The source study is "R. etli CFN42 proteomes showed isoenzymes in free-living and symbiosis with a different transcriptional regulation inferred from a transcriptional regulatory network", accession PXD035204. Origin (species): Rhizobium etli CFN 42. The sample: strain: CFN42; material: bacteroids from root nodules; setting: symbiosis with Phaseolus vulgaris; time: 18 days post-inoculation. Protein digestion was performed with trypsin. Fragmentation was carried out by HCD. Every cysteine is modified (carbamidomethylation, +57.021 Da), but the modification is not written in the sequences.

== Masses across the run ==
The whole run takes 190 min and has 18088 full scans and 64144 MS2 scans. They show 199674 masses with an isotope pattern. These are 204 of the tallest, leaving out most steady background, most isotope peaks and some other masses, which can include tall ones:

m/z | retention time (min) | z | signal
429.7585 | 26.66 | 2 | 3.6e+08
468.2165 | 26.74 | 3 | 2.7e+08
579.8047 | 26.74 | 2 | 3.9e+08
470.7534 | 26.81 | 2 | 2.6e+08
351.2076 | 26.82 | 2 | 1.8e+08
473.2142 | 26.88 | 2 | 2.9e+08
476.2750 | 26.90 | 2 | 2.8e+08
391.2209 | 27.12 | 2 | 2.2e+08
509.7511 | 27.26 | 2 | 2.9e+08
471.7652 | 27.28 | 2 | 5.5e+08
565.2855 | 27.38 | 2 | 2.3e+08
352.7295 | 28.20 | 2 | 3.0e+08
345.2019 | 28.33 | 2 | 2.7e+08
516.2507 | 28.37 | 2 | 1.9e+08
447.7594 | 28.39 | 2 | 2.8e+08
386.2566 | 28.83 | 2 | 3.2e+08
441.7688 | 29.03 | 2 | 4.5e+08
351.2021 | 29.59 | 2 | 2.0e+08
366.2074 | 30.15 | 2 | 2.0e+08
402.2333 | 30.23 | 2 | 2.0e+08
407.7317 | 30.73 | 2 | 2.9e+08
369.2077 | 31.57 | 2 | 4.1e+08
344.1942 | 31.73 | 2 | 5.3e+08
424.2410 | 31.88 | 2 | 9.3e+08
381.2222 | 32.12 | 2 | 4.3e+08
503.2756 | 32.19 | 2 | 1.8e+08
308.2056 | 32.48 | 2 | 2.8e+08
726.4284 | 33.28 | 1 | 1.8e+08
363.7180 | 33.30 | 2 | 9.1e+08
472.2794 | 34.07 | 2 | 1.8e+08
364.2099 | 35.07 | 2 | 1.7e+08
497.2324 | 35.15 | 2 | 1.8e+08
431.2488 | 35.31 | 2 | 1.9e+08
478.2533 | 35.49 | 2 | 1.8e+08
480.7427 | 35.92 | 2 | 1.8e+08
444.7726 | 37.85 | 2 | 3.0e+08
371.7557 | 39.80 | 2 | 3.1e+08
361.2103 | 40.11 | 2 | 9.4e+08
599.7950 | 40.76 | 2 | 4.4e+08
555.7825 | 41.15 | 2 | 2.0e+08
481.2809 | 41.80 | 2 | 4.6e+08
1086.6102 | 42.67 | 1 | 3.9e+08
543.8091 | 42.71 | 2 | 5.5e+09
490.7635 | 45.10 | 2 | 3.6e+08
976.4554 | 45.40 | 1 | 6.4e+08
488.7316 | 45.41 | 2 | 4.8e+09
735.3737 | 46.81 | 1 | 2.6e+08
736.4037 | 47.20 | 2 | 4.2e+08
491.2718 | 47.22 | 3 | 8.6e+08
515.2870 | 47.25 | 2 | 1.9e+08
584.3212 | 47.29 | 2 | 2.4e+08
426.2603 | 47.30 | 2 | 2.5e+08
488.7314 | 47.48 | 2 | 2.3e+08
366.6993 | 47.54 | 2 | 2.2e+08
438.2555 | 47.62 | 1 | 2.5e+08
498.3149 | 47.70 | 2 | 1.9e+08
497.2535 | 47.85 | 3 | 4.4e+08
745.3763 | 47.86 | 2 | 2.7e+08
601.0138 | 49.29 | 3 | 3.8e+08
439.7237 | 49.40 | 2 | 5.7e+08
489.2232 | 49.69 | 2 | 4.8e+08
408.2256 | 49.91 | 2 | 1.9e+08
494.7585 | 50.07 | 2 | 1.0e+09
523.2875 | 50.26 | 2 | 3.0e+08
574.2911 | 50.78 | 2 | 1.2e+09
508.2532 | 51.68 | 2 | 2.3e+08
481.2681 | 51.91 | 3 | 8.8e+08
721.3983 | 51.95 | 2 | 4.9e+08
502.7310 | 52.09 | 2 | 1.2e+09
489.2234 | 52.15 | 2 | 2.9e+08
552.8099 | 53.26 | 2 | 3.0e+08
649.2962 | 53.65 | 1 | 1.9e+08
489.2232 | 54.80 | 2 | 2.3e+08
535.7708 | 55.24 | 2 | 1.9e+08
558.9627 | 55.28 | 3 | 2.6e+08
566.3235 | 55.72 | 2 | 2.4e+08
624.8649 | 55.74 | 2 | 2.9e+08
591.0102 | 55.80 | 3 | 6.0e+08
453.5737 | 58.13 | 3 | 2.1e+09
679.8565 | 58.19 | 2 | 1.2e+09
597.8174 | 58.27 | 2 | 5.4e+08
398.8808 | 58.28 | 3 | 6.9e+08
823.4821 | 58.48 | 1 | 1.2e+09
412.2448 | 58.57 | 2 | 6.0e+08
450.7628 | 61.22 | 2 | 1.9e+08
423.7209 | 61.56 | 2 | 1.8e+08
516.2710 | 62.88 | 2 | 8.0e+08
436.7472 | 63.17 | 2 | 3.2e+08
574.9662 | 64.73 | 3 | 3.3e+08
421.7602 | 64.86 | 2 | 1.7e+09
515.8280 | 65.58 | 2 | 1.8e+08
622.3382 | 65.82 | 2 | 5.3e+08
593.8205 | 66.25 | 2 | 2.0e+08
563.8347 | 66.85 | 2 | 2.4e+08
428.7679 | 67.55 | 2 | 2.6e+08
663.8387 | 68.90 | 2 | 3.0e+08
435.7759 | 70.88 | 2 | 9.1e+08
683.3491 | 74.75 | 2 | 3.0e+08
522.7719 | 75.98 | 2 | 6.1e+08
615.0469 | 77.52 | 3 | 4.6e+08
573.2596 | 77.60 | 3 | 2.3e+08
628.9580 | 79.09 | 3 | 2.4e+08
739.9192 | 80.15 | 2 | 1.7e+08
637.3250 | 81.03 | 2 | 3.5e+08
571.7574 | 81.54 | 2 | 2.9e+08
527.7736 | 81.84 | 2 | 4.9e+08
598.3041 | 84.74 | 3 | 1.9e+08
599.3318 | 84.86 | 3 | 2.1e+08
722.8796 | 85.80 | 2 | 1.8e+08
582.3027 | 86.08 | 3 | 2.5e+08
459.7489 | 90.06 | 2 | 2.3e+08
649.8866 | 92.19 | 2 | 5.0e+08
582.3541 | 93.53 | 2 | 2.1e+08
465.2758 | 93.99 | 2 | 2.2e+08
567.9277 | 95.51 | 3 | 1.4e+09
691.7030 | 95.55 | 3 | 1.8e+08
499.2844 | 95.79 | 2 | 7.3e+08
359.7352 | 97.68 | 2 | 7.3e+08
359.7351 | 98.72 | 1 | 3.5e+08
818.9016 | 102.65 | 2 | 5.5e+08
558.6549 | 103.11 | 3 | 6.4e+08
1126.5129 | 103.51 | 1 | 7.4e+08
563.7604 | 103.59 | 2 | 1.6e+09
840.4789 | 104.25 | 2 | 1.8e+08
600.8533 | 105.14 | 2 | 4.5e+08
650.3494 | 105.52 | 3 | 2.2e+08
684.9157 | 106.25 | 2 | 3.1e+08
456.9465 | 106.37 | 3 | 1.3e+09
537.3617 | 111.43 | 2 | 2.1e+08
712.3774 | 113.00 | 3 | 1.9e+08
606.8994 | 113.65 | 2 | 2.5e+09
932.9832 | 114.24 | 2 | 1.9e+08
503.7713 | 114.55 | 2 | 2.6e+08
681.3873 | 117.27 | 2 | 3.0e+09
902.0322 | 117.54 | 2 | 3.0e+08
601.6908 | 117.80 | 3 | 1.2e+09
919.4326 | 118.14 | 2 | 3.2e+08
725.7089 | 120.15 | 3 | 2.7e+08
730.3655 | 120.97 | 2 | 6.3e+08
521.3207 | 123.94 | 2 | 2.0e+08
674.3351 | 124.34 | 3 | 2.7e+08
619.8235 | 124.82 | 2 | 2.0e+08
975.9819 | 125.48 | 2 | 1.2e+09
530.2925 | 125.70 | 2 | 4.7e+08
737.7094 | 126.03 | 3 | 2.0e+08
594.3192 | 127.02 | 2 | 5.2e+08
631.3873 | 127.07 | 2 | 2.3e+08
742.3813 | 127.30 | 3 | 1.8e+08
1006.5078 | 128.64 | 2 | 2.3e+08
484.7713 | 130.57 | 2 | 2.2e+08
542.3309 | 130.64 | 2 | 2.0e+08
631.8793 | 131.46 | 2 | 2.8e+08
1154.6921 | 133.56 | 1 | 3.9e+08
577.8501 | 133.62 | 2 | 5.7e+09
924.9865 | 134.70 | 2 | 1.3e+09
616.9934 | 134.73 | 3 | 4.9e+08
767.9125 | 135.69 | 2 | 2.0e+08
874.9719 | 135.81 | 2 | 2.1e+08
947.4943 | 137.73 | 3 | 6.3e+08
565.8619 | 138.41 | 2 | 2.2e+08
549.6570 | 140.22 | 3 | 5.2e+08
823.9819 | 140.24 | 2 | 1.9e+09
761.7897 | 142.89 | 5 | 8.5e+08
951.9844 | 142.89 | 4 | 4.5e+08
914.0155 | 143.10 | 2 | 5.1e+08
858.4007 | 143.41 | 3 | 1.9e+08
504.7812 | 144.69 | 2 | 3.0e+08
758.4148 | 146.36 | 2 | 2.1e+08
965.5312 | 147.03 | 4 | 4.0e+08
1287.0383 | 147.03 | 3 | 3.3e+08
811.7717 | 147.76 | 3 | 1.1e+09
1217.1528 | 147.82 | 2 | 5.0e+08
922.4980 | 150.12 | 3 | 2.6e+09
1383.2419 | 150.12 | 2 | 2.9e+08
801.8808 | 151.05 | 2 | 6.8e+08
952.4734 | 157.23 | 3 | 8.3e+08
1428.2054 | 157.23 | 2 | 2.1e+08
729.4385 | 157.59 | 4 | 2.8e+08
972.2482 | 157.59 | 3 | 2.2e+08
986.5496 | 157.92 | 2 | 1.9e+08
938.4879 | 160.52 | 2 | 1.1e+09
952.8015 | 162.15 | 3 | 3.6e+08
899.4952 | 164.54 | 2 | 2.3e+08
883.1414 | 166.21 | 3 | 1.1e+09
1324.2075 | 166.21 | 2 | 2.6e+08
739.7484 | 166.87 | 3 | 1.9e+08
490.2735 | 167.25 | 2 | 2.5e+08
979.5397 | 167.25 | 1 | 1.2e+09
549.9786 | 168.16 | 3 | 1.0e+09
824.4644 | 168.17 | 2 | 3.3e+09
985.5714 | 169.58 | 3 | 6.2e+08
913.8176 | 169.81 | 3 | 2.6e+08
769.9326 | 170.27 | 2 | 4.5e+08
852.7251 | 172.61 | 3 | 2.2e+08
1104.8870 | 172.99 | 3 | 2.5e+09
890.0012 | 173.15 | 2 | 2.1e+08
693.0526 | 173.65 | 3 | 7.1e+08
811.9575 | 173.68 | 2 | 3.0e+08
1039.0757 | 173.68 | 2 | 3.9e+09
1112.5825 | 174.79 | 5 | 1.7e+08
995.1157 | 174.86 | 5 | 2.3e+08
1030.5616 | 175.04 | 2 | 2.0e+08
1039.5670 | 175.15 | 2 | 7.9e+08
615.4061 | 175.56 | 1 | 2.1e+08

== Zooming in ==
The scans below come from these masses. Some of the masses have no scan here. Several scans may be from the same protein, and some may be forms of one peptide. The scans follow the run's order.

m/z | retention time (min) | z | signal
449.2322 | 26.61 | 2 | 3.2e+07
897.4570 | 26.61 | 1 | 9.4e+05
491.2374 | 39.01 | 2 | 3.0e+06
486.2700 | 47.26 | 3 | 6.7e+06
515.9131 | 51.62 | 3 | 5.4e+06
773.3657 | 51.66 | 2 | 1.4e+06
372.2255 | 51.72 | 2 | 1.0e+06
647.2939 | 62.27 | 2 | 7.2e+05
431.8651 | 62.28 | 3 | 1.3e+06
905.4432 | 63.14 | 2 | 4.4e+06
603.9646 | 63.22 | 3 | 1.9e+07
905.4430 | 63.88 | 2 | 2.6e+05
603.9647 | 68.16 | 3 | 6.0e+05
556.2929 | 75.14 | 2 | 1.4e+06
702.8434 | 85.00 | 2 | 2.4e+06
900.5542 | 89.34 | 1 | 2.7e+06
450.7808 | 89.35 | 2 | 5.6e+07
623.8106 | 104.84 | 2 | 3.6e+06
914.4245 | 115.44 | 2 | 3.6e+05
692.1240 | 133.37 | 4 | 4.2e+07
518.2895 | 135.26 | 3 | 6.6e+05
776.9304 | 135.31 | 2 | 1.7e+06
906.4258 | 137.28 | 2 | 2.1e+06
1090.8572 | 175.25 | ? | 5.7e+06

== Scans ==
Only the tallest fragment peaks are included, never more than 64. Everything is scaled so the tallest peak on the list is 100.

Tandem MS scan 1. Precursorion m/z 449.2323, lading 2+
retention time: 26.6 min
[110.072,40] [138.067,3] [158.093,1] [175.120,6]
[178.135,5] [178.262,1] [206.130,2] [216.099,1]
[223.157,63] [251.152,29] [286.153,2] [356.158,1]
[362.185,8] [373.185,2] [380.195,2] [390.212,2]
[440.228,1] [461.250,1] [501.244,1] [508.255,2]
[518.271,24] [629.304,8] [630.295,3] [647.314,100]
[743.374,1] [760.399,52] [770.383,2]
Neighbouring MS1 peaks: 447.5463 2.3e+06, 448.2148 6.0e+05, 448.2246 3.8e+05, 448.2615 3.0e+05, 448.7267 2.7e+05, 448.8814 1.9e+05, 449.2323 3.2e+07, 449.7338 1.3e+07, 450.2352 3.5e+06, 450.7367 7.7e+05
Annotation: 110.072: imm H | 158.093: y(1)-NH3 | 175.120: y(1) | 216.099: internal SQ | 223.157: a(2) | 251.152: b(2) | 286.153: y(2)-NH3 | 362.185: b(3)-H2O | 373.185: y(3)-NH3 | 380.195: b(3) | 390.212: y(3) | 440.228: prec-H2O²⁺ | 461.250: y(4) | 501.244: y(5)-NH3 | 508.255: b(5) | 518.271: y(5) | 629.304: y(6)-H2O | 647.314: y(6) | 743.374: y(7)-NH3 | 760.399: y(7)
Match: HIEGASQR
Conf.: 99%
Lower-ranked matches: -
Source protein: Transporter protein, essential for bacteroid development protein (bacA, Q2K5K8)

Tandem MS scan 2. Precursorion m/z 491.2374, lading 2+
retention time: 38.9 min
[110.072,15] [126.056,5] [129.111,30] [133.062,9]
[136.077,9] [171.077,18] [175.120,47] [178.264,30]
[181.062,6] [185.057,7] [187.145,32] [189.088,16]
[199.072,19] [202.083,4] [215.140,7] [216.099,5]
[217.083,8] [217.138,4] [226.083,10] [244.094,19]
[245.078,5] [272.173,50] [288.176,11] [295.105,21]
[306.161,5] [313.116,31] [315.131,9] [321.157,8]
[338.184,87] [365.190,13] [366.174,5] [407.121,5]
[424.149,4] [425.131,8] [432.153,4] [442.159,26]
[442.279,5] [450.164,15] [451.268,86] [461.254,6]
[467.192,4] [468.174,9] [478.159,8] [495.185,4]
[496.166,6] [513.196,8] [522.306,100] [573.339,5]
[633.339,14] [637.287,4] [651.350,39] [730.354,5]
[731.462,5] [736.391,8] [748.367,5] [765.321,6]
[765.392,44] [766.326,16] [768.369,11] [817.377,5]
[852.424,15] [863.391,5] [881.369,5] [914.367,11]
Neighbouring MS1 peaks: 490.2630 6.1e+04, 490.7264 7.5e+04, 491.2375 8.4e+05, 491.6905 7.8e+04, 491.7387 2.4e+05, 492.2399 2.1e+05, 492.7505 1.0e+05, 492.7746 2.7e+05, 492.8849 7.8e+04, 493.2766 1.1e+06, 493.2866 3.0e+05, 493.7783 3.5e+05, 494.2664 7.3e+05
Annotation: 136.077: imm Y | 175.120: y(1) | 189.088: a(2) | 199.072: b(2)-H2O | 202.083: internal SN | 216.099: internal NE-CO | 217.083: b(2) | 226.083: internal NE-H2O | 244.094: internal NE | 313.116: b(3)-H2O | 315.131: internal NEA | 321.157: y(2)-NH3 | 338.184: y(2) | 442.159: b(4)-H2O | 451.268: y(3) | 513.196: b(5)-H2O | 522.306: y(4) | 633.339: y(5)-H2O | 651.350: y(5) | 748.367: y(6)-NH3 | 765.392: y(6) | 852.424: y(7)
Match: ESNEALYR
Conf.: 99%
Lower-ranked matches: -
Source protein: histidine kinase (RHE_CH02326, Q2K7T0)

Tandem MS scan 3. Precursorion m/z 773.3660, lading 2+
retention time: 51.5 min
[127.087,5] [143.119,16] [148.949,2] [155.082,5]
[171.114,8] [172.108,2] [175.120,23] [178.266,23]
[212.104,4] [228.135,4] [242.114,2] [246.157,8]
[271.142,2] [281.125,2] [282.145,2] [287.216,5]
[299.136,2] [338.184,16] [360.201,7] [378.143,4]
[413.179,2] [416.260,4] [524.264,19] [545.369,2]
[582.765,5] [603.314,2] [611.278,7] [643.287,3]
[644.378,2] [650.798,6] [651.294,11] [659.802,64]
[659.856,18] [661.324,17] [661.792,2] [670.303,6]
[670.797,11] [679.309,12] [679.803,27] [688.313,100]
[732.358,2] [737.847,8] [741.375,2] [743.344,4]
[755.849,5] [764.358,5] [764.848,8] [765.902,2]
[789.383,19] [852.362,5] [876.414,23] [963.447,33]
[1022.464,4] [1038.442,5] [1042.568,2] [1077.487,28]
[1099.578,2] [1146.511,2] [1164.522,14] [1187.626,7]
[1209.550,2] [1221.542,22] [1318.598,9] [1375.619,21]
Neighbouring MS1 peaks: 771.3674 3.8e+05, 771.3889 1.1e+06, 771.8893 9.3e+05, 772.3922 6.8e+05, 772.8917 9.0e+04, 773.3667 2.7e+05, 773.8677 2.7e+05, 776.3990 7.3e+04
Annotation: 127.087: internal GP-CO | 143.119: a(2) | 155.082: internal GP | 171.114: b(2) | 175.120: y(1) | 212.104: internal GPG | 228.135: b(3) | 242.114: internal PGS | 299.136: internal GPGS | 338.184: y(2) | 524.264: y(3) | 582.765: y(10)²⁺ | 611.278: y(11)²⁺ | 650.798: y(12)-H2O²⁺ | 651.294: y(12)-NH3²⁺ | 659.802: y(12)²⁺ | 661.324: y(4) | 679.309: y(13)-H2O²⁺ | 679.803: y(13)-NH3²⁺ | 688.313: y(13)²⁺ | 732.358: y(5) | 737.847: y(14)²⁺ | 764.358: prec-H2O²⁺ | 764.848: prec-NH3²⁺ | 789.383: y(6) | 876.414: y(7) | 963.447: y(8) | 1022.464: b(12) | 1077.487: y(9) | 1146.511: y(10)-H2O | 1164.522: y(10) | 1221.542: y(11) | 1318.598: y(12) | 1375.619: y(13)
Match: AVGPGSNSSGAHWYR
Conf.: 99%
Lower-ranked matches: -
Source protein: histidine kinase (RHE_CH02326, Q2K7T0)

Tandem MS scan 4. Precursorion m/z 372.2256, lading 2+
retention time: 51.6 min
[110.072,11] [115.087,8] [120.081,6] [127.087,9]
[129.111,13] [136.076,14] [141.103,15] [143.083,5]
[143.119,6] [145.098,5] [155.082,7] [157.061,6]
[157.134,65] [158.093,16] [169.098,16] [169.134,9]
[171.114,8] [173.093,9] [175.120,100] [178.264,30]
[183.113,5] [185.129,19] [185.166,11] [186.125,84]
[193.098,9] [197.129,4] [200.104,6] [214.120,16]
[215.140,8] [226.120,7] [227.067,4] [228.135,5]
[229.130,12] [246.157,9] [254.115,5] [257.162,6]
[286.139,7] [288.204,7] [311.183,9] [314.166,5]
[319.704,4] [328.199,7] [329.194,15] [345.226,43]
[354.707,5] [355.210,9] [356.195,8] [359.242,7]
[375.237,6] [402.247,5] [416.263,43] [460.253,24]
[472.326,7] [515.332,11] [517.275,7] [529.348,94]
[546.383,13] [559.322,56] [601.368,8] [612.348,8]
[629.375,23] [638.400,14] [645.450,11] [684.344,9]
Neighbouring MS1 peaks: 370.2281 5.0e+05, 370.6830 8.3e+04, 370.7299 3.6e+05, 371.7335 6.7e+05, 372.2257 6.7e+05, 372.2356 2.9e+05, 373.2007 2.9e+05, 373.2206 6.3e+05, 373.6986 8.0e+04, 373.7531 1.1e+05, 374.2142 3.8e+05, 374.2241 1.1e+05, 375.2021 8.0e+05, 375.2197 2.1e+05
Annotation: 157.134: a(2) | 158.093: y(1)-NH3 | 175.120: y(1) | 185.129: b(2) | 257.162: y(2)-NH3 | 286.139: internal VDA | 328.199: y(3)-NH3 | 345.226: y(3) | 460.253: y(4) | 559.322: y(5)
Match: AIVDAVR
Conf.: 60%
Lower-ranked matches: -
Source protein: L-asparagine operon transcriptional regulator protein (Repressor), GntR family (ansR, Q2K0Y7), if the peptide is right

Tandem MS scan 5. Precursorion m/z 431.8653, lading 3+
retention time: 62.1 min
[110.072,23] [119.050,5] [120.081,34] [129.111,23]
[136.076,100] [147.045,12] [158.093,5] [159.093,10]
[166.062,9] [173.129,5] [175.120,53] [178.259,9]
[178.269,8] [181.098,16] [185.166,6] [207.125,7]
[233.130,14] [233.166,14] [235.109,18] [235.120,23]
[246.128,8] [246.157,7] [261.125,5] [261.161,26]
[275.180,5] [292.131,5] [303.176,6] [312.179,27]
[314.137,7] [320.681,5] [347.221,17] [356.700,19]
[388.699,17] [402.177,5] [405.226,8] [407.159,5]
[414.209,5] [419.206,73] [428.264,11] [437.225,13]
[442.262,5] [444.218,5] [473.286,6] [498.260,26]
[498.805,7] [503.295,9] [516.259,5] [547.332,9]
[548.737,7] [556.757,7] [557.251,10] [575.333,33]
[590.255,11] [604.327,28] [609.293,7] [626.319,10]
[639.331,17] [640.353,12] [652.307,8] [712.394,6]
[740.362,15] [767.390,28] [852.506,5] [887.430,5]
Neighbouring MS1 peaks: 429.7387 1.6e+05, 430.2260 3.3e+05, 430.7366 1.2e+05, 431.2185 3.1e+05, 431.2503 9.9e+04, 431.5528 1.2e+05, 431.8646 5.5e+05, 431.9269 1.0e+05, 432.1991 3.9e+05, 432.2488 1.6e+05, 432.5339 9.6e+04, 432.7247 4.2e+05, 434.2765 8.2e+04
Annotation: 110.072: imm H | 120.081: imm F | 136.076: imm Y | 158.093: y(1)-NH3 | 159.093: imm W | 175.120: y(1) | 292.131: b(2) | 312.179: y(2) | 407.159: b(3) | 444.218: y(6)²⁺ | 498.260: y(3) | 556.757: y(8)-H2O²⁺ | 557.251: y(8)-NH3²⁺ | 609.293: y(4)-NH3 | 626.319: y(4) | 740.362: y(5) | 887.430: y(6)
Match: YQDFNQWHR
Conf.: 99%
Lower-ranked matches: -
Source protein: Alanine acetyltransferase (Ribosomal) protein (rimJ, Q2KBJ8)

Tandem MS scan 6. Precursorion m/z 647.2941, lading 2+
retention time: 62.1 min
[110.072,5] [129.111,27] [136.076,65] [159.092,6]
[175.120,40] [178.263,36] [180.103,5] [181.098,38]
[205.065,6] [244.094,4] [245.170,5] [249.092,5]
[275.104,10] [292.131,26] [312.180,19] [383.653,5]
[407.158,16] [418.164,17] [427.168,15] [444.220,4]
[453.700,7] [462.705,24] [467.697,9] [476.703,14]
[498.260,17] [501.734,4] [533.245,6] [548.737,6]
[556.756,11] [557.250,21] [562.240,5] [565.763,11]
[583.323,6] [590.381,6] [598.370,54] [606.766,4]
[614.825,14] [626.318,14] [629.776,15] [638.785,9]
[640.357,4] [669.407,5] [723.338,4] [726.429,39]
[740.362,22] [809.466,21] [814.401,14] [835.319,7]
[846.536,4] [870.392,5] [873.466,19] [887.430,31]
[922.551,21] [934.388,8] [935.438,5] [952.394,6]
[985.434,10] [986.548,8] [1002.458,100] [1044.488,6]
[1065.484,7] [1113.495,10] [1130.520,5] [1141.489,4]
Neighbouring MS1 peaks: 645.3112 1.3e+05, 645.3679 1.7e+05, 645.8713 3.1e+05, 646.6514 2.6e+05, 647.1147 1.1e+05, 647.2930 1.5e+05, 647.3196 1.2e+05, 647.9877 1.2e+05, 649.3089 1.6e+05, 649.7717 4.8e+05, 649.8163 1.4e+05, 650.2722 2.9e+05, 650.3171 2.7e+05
The same neutral mass as scan 5, at another charge and at about the same time. The peaks in common include that scan's b(3), y(1), y(2), y(3), y(4), y(5), y(6) and y(6)²⁺.
Annotation: 110.072: imm H | 136.076: imm Y | 159.092: imm W | 175.120: y(1) | 244.094: internal QD | 275.104: b(2)-NH3 | 292.131: b(2) | 312.180: y(2) | 407.158: b(3) | 444.220: y(6)²⁺ | 498.260: y(3) | 501.734: y(7)²⁺ | 556.756: y(8)-H2O²⁺ | 557.250: y(8)-NH3²⁺ | 565.763: y(8)²⁺ | 626.318: y(4) | 638.785: prec-NH3²⁺ | 723.338: y(5)-NH3 | 740.362: y(5) | 887.430: y(6) | 985.434: y(7)-NH3 | 1002.458: y(7) | 1113.495: y(8)-NH3 | 1130.520: y(8)
Match: YQDFNQWHR
Conf.: 99%
Lower-ranked matches: -
Source protein: Alanine acetyltransferase (Ribosomal) protein (rimJ, Q2KBJ8)
Further peaks fit a co-eluting peptide: ASHEHGM(ox)SVLM(ox)GAPNIVR, 3+, precursor 646.65. Ions: 562.240: b(5) | 598.370: y(5) | 669.407: y(6) | 726.429: y(7) | 873.466: y(8) | 952.394: b(9) | 986.548: y(9) | 1065.484: b(10)

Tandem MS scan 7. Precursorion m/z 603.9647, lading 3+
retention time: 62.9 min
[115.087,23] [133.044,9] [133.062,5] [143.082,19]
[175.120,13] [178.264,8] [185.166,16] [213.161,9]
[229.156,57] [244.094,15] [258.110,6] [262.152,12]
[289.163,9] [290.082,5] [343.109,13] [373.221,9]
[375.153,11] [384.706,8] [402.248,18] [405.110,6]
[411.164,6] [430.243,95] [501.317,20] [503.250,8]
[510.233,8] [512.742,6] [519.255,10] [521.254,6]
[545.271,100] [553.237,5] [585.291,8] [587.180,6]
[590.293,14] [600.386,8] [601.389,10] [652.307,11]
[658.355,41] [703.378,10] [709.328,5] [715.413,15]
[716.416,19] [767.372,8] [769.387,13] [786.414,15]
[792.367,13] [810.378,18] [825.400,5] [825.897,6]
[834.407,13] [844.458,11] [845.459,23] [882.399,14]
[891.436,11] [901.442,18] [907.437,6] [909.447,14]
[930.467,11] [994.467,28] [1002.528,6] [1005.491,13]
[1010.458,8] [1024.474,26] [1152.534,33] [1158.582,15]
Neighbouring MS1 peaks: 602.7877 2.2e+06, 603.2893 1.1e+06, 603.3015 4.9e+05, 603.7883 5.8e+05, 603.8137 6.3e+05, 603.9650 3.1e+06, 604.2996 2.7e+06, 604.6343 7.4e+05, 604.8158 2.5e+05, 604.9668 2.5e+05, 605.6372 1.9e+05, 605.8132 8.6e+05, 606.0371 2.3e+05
Annotation: 115.087: a(2) | 143.082: b(2) | 175.120: y(1) | 244.094: internal DQ | 258.110: b(3) | 373.221: y(3) | 384.706: y(7)-H2O²⁺ | 411.164: internal DGTH | 430.243: y(4) | 512.742: b(11)²⁺ | 545.271: y(5) | 553.237: b(6) | 652.307: b(7) | 658.355: y(6) | 709.328: b(8) | 769.387: y(7)-NH3 | 786.414: y(7) | 792.367: b(9)-H2O | 810.378: b(9) | 825.400: y(16)-H2O²⁺ | 825.897: y(16)-NH3²⁺ | 834.407: y(16)²⁺ | 891.436: b(10)-H2O | 901.442: y(8) | 909.447: b(10) | 1024.474: b(11) | 1152.534: b(12) | 1158.582: y(11)
Match: AADGTHVGTVDQLDGPTR
Conf.: 99%
Lower-ranked matches: -
Source protein: Hypothetical conserved protein (RHE_CH02503, Q2K7A6)
Further peaks fit a co-eluting peptide: VLSGM(ox)LAAADSR, 2+, precursor 603.81. Ions: 213.161: b(2) | 262.152: y(2) | 519.255: y(5) | 590.293: y(6) | 703.378: y(7) | 907.437: y(9) | 994.467: y(10)

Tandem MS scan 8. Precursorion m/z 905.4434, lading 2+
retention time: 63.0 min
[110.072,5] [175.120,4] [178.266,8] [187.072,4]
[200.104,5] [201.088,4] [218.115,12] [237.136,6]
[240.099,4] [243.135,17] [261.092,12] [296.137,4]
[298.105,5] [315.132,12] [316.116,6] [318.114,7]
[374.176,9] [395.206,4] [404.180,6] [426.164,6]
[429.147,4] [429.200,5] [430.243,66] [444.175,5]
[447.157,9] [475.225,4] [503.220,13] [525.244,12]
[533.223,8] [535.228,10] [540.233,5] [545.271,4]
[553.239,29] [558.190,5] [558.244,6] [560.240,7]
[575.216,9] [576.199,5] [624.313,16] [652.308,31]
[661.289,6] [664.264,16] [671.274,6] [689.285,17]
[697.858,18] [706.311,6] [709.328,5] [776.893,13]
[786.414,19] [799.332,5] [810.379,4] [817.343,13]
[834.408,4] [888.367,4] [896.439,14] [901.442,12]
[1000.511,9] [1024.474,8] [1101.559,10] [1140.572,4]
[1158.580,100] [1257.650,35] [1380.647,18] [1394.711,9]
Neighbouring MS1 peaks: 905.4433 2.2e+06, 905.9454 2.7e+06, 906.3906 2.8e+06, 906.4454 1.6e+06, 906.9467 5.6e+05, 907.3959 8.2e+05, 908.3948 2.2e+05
Same neutral mass as scan 7, at another charge and at about the same time. Recurring here: that scan's b(11), y(1), y(4), y(5), y(7), y(8), y(11) and y(16)²⁺.
Annotation: 110.072: imm H | 175.120: y(1) | 187.072: internal AD | 237.136: internal HV | 240.099: b(3)-H2O | 296.137: internal GTH | 315.132: b(4) | 395.206: internal GTHV | 430.243: y(4) | 525.244: a(6) | 535.228: b(6)-H2O | 545.271: y(5) | 553.239: b(6) | 624.313: b(13)-H2O²⁺ | 652.308: b(7) | 697.858: y(13)²⁺ | 709.328: b(8) | 776.893: y(15)²⁺ | 786.414: y(7) | 810.379: b(9) | 834.408: y(16)²⁺ | 896.439: prec-H2O²⁺ | 901.442: y(8) | 1000.511: y(9) | 1024.474: b(11) | 1101.559: y(10) | 1140.572: y(11)-H2O | 1158.580: y(11) | 1257.650: y(12) | 1380.647: b(14) | 1394.711: y(13)
Match: AADGTHVGTVDQLDGPTR
Conf.: 99%
Lower-ranked matches: -
Source protein: Hypothetical conserved protein (RHE_CH02503, Q2K7A6)

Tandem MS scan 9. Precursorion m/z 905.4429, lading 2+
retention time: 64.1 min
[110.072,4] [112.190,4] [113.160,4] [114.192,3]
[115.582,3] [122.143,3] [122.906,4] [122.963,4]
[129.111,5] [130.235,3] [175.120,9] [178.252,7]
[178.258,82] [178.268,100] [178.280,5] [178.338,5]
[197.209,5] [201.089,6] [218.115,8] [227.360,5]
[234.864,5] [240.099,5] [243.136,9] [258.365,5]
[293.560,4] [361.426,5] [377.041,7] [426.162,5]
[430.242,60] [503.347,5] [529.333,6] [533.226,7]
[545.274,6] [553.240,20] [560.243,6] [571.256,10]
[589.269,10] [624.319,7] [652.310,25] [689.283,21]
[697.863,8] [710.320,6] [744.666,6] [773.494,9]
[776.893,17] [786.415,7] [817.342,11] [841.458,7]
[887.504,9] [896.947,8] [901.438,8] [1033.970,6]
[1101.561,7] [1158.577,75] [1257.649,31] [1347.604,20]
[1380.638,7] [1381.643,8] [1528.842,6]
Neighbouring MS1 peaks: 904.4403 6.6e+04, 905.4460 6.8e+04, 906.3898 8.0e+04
Same precursor as scan 8. Shared peaks include that scan's y(5), y(7), y(8), y(10), y(11), y(12), y(13)²⁺ and y(15)²⁺.
Annotation: 110.072: imm H | 175.120: y(1) | 240.099: b(3)-H2O | 430.242: y(4) | 545.274: y(5) | 553.240: b(6) | 624.319: b(13)-H2O²⁺ | 652.310: b(7) | 697.863: y(13)²⁺ | 710.320: b(15)-H2O²⁺ | 776.893: y(15)²⁺ | 786.415: y(7) | 896.947: prec-NH3²⁺ | 901.438: y(8) | 1101.561: y(10) | 1158.577: y(11) | 1257.649: y(12) | 1380.638: b(14) | 1381.643: b(14)+i
Match: AADGTHVGTVDQLDGPTR
Conf.: 99%
Lower-ranked matches: -
Source protein: Hypothetical conserved protein (RHE_CH02503, Q2K7A6)

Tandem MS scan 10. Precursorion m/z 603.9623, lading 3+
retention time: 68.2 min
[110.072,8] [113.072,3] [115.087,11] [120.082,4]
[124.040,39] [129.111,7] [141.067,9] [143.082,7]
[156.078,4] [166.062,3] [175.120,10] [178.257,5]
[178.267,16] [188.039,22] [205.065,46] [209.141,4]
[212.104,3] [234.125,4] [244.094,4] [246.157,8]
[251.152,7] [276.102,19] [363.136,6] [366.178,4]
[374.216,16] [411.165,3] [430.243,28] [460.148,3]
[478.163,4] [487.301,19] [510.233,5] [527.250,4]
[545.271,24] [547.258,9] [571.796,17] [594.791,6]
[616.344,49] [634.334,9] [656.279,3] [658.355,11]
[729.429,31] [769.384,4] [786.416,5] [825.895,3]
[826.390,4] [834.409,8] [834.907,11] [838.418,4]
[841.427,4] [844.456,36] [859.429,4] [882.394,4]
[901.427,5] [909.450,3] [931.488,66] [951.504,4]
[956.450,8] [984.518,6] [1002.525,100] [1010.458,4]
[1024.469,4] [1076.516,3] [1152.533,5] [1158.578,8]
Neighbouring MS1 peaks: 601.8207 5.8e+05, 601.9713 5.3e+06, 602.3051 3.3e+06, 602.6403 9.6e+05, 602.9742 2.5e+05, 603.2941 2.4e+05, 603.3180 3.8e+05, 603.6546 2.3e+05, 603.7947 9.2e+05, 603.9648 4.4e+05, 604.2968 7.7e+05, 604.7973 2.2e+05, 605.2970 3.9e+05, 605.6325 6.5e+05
Same neutral mass as scan 9, at another charge, but 4 min later. Recurring here: scan 9's y(1), y(4), y(5), y(7) and y(11).
Annotation: 110.072: imm H | 115.087: a(2) | 143.082: b(2) | 175.120: y(1) | 430.243: y(4) | 545.271: y(5) | 658.355: y(6) | 769.384: y(7)-NH3 | 786.416: y(7) | 825.895: y(16)-NH3²⁺ | 826.390: y(16)-NH3²⁺+i | 834.409: y(16)²⁺ | 834.907: y(16)²⁺+i | 909.450: b(10) | 1024.469: b(11) | 1152.533: b(12) | 1158.578: y(11)
Match: AADGTHVGTVDQLDGPTR
Conf.: 90%
Lower-ranked matches: -
Source protein: Hypothetical conserved protein (RHE_CH02503, Q2K7A6)

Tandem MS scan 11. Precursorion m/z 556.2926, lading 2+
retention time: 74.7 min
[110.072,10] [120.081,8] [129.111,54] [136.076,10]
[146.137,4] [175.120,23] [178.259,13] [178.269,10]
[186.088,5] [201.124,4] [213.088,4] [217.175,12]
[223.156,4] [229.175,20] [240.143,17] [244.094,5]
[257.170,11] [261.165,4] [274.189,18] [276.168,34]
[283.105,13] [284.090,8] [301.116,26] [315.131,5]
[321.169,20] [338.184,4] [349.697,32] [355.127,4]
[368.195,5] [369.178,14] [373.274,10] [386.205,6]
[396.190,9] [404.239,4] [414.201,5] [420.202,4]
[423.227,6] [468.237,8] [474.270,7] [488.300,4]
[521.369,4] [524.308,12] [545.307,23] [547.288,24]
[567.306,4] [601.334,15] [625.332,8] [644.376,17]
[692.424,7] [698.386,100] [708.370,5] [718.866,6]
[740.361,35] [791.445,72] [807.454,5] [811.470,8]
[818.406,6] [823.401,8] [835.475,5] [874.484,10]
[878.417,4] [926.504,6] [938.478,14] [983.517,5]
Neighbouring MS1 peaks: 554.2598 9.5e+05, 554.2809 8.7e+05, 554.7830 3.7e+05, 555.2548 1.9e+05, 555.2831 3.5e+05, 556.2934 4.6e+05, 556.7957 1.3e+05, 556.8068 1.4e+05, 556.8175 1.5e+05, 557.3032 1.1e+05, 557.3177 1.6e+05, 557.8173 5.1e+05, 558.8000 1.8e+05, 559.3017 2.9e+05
Annotation: 175.120: y(1) | 186.088: b(2) | 276.168: y(2) | 283.105: b(3)-H2O | 284.090: b(3)-NH3 | 301.116: b(3) | 349.697: y(6)²⁺ | 386.205: a(4) | 396.190: b(4)-H2O | 414.201: b(4) | 423.227: internal DIPP | 547.288: prec-H2O²⁺ | 601.334: y(5) | 698.386: y(6) | 811.470: y(7) | 818.406: b(8)-H2O | 926.504: y(8) | 983.517: y(9)
Match: QGDIPPLDTR
Conf.: 99%
Lower-ranked matches: -
Source protein: histidine kinase (RHE_CH02326, Q2K7T0)

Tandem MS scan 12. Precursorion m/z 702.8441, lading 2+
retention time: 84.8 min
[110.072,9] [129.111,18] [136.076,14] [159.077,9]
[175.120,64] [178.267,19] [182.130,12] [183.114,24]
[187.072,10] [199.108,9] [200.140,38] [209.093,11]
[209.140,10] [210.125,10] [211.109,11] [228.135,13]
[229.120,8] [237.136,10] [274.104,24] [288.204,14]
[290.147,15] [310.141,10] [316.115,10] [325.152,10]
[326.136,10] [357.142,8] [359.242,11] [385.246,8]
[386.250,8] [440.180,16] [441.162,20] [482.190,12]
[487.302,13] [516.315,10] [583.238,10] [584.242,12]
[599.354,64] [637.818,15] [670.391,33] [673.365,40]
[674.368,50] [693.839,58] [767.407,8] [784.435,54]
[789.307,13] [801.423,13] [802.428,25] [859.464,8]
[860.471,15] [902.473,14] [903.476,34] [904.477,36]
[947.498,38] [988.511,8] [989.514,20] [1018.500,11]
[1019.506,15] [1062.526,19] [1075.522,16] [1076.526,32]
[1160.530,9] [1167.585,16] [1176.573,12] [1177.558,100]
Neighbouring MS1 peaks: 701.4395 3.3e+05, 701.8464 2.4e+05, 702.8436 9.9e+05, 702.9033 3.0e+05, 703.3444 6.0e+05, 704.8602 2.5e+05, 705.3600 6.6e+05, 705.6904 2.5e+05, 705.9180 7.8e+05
Annotation: 136.076: imm Y | 175.120: y(1) | 200.140: a(2) | 210.125: b(2)-H2O | 211.109: b(2)-NH3 | 228.135: b(2) | 290.147: y(2) | 325.152: b(3)-H2O | 326.136: b(3)-NH3 | 440.180: b(4)-H2O | 441.162: b(4)-NH3 | 599.354: y(5) | 670.391: y(6) | 693.839: prec-H2O²⁺ | 767.407: y(7)-NH3 | 784.435: y(7) | 789.307: b(7)-NH3 | 947.498: y(8) | 1062.526: y(9) | 1160.530: y(10)-NH3 | 1177.558: y(10)
Match: QVDDYNAPLVDR
Conf.: 99%
Lower-ranked matches: -
Source protein: histidine kinase (RHE_CH02326, Q2K7T0)

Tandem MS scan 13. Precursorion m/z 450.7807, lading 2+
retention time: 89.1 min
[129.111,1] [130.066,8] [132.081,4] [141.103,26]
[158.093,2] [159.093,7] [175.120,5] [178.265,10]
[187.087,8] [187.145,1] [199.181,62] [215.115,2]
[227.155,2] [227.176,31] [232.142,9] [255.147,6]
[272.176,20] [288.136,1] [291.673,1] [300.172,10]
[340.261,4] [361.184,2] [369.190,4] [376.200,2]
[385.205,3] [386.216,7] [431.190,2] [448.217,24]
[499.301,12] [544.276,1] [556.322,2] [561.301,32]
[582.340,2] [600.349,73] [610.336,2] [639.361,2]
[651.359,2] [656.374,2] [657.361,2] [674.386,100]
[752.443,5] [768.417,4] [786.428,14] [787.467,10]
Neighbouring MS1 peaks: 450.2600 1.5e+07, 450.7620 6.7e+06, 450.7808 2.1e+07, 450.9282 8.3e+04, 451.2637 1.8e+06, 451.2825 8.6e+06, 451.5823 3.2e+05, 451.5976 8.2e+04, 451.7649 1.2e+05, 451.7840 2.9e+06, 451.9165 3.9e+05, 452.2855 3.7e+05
Annotation: 158.093: y(1)-NH3 | 175.120: y(1) | 199.181: a(2) | 215.115: y(2)-NH3 | 227.176: b(2) | 232.142: y(2) | 340.261: b(3) | 361.184: y(3) | 431.190: y(4)-NH3 | 448.217: y(4) | 544.276: y(5)-NH3 | 561.301: y(5) | 656.374: y(6)-H2O | 657.361: y(6)-NH3 | 674.386: y(6) | 787.467: y(7)
Match: IILLSEGR
Conf.: 99%
Lower-ranked matches: -
Source protein: Adenosylhomocysteinase (ahcY, Q2KE72)
Further peaks fit a co-eluting peptide: LWTINPR, 2+, precursor 450.26. Ions: 300.172: b(2) | 386.216: y(3) | 499.301: y(4) | 600.349: y(5) | 786.428: y(6)

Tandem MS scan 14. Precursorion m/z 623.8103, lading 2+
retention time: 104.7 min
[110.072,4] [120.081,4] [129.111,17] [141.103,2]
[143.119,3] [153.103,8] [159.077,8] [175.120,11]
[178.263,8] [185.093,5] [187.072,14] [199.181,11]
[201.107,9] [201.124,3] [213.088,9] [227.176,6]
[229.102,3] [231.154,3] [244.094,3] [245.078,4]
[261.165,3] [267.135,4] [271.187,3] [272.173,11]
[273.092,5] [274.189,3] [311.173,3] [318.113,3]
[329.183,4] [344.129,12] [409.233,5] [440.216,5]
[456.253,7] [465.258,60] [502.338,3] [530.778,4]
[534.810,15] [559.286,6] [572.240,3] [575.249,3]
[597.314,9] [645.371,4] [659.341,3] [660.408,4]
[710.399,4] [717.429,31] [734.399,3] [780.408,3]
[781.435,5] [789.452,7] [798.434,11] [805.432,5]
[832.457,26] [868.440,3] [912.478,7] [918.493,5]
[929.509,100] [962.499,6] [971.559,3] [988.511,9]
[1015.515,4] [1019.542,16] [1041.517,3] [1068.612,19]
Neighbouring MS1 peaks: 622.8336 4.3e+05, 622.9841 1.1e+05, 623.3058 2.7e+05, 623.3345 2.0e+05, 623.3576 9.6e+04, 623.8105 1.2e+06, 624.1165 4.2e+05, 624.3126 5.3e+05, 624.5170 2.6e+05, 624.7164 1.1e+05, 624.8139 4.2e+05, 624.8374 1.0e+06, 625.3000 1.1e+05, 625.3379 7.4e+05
Annotation: 159.077: a(2) | 175.120: y(1) | 185.093: internal PD-CO | 187.072: b(2) | 201.107: internal MP-CO | 213.088: internal PD | 229.102: internal MP | 318.113: b(3) | 329.183: internal GGTL | 344.129: internal MPD | 456.253: y(9)-H2O²⁺ | 465.258: y(9)²⁺ | 502.338: y(4) | 530.778: y(10)²⁺ | 660.408: y(6) | 717.429: y(7) | 832.457: y(8) | 912.478: y(9)-NH3 | 929.509: y(9)
Match: DAMPDGGTLTLR
Conf.: 99%
Lower-ranked matches: -
Source protein: histidine kinase (RHE_CH02326, Q2K7T0)

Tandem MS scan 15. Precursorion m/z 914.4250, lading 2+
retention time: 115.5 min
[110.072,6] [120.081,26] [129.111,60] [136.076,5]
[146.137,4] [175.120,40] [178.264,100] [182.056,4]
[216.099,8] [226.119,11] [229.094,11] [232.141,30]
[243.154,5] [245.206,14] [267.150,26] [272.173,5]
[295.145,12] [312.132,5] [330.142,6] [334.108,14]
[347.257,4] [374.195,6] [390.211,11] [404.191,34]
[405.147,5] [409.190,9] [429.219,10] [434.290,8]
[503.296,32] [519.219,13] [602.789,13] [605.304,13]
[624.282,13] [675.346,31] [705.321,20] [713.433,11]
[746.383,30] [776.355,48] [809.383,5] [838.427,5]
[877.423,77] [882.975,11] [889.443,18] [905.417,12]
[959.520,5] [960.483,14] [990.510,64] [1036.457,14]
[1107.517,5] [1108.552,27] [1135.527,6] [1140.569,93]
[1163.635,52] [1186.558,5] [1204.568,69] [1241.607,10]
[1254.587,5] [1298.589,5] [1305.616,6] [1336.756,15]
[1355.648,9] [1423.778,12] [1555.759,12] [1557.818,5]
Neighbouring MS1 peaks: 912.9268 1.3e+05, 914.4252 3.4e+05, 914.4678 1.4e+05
Annotation: 120.081: imm F | 175.120: y(1) | 232.141: y(2) | 267.150: a(2) | 295.145: b(2) | 330.142: y(3)-NH3 | 404.191: y(4) | 409.190: b(3) | 429.219: internal PM(ox)AI | 519.219: y(5) | 602.789: y(12)²⁺ | 624.282: b(5) | 705.321: y(7) | 776.355: y(8) | 889.443: y(9) | 905.417: prec-H2O²⁺ | 960.483: y(10) | 1107.517: y(11) | 1140.569: y(12)-CH4SO | 1186.558: y(12)-H2O | 1204.568: y(12) | 1305.616: y(13)
Match: FFNNTPM(ox)AIASVDGDGR
Conf.: 99%
Lower-ranked matches: -
Source protein: histidine kinase (RHE_CH02326, Q2K7T0)

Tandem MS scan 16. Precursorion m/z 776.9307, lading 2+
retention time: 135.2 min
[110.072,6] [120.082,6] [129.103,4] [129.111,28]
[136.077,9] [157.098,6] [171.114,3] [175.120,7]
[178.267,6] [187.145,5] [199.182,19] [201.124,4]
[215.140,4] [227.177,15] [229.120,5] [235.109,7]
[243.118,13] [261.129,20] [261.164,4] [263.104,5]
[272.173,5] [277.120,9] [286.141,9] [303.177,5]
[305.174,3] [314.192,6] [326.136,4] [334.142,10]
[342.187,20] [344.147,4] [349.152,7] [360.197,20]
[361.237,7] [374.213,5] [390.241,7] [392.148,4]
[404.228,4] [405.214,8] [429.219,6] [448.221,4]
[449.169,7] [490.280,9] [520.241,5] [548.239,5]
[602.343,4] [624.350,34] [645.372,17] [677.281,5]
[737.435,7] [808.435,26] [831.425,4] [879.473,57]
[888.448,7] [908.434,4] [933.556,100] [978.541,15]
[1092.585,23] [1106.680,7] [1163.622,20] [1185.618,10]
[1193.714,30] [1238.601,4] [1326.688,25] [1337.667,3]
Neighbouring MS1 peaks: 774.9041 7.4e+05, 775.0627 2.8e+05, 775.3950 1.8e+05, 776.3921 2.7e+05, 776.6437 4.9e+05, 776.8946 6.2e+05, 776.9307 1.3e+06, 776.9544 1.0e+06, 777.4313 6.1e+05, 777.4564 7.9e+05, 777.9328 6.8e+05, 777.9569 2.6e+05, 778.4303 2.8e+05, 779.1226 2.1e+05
Annotation: 136.077: imm Y | 175.120: y(1) | 199.182: a(2) | 227.177: b(2) | 303.177: y(3) | 349.152: internal YAN | 390.241: b(3) | 404.228: y(4) | 405.214: internal YGAL | 448.221: internal YANV | 645.372: y(7) | 808.435: y(8) | 879.473: y(9) | 978.541: y(10) | 1092.585: y(11) | 1163.622: y(12) | 1326.688: y(13)
Match: IIYANVAYGALTGAR
Conf.: 99%
Lower-ranked matches: -
Source protein: histidine kinase (RHE_CH02326, Q2K7T0)

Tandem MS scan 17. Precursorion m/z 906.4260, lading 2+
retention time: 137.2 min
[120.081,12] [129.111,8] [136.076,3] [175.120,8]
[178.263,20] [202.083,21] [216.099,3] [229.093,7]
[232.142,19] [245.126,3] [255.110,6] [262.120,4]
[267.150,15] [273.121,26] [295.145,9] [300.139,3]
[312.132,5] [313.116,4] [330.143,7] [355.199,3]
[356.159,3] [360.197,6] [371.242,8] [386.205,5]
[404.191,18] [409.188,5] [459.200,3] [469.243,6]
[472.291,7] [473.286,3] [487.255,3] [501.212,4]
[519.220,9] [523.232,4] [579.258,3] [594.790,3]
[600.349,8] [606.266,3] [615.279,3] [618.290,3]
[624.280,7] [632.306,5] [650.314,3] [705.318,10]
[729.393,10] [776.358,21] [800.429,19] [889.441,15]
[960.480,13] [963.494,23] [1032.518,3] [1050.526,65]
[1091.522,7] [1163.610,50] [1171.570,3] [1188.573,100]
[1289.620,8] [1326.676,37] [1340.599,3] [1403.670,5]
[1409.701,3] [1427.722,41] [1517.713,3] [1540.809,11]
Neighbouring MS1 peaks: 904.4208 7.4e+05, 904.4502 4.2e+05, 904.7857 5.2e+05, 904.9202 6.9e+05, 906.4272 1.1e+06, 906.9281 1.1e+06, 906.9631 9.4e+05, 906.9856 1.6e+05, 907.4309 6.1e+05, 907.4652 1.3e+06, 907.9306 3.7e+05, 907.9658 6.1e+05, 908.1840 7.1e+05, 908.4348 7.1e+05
Relative to scan 15, the neutral mass is about 16.00 Da lighter. The peaks in common include scan 15's y(1), y(2), y(4), y(5), y(7), y(8), y(9) and y(10). Moved by the same mass, divided by the ion's charge: that scan's y(11) to 1091.522, y(12) to 1188.573, y(12)²⁺ to 594.790, y(13) to 1289.620.
Annotation: 120.081: imm F | 175.120: y(1) | 216.099: internal NT | 229.093: internal NN | 232.142: y(2) | 262.120: internal FN | 267.150: a(2) | 295.145: b(2) | 300.139: internal PMA | 330.143: y(3)-NH3 | 404.191: y(4) | 409.188: b(3) | 501.212: y(5)-H2O | 519.220: y(5) | 523.232: b(4) | 594.790: y(12)²⁺ | 606.266: b(5)-H2O | 618.290: y(6) | 624.280: b(5) | 705.318: y(7) | 776.358: y(8) | 889.441: y(9) | 960.480: y(10) | 1091.522: y(11) | 1188.573: y(12) | 1289.620: y(13) | 1403.670: y(14) | 1517.713: y(15)
Match: FFNNTPMAIASVDGDGR
Conf.: 99%
Lower-ranked matches: -
Source protein: histidine kinase (RHE_CH02326, Q2K7T0)
Further peaks fit a co-eluting peptide: NSALTYLSYAEQTPVR, 2+, precursor 906.96. Ions: 202.083: b(2) | 273.121: b(3) | 371.242: y(3) | 386.205: b(4) | 472.291: y(4) | 487.255: b(5) | 600.349: y(5) | 650.314: b(6) | 729.393: y(6) | 800.429: y(7) | 963.494: y(8) | 1050.526: y(9) | 1163.610: y(10) | 1326.676: y(11) | 1427.722: y(12) | 1540.809: y(13)

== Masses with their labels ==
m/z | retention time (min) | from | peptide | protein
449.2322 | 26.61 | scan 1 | HIEGASQR | bacA
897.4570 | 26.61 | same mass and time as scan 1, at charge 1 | HIEGASQR | bacA
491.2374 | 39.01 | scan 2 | ESNEALYR | histidine kinase (Q2K7T0)
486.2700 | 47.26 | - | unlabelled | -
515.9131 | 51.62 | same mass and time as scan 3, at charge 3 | AVGPGSNSSGAHWYR | histidine kinase (Q2K7T0)
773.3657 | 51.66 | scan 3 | AVGPGSNSSGAHWYR | histidine kinase (Q2K7T0)
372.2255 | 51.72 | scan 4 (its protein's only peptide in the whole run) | AIVDAVR (uncertain) | ansR, if the peptide is right (rests on one peptide)
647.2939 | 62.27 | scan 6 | YQDFNQWHR | rimJ
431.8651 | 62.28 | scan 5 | YQDFNQWHR | rimJ
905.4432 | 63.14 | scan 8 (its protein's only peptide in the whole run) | AADGTHVGTVDQLDGPTR | Hypothetical conserved protein (Q2K7A6) (rests on one peptide)
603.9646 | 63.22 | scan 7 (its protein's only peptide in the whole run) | AADGTHVGTVDQLDGPTR | Hypothetical conserved protein (Q2K7A6) (rests on one peptide)
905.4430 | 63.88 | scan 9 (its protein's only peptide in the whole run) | AADGTHVGTVDQLDGPTR | Hypothetical conserved protein (Q2K7A6) (rests on one peptide)
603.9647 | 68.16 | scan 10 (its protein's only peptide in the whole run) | AADGTHVGTVDQLDGPTR | Hypothetical conserved protein (Q2K7A6) (rests on one peptide)
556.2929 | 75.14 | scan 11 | QGDIPPLDTR | histidine kinase (Q2K7T0)
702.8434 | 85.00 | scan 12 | QVDDYNAPLVDR | histidine kinase (Q2K7T0)
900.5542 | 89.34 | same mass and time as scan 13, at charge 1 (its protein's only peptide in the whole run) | IILLSEGR | ahcY (rests on one peptide)
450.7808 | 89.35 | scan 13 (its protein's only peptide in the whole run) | IILLSEGR | ahcY (rests on one peptide)
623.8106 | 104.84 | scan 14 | DAMPDGGTLTLR | histidine kinase (Q2K7T0)
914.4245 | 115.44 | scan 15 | FFNNTPM(ox)AIASVDGDGR | histidine kinase (Q2K7T0)
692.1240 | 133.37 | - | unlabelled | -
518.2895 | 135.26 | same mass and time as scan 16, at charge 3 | IIYANVAYGALTGAR | histidine kinase (Q2K7T0)
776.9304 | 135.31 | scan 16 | IIYANVAYGALTGAR | histidine kinase (Q2K7T0)
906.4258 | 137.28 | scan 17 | FFNNTPMAIASVDGDGR | histidine kinase (Q2K7T0)
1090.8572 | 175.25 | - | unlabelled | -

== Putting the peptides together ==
- Scans 2, 3, 11, 12, 14, 15, 16 and 17: 7 peptides of histidine kinase (RHE_CH02326, Q2K7T0). These scans cover residues 6-17, 108-122, 139-146, 166-180, 351-367, 417-426 and 605-616 of its 867 residues.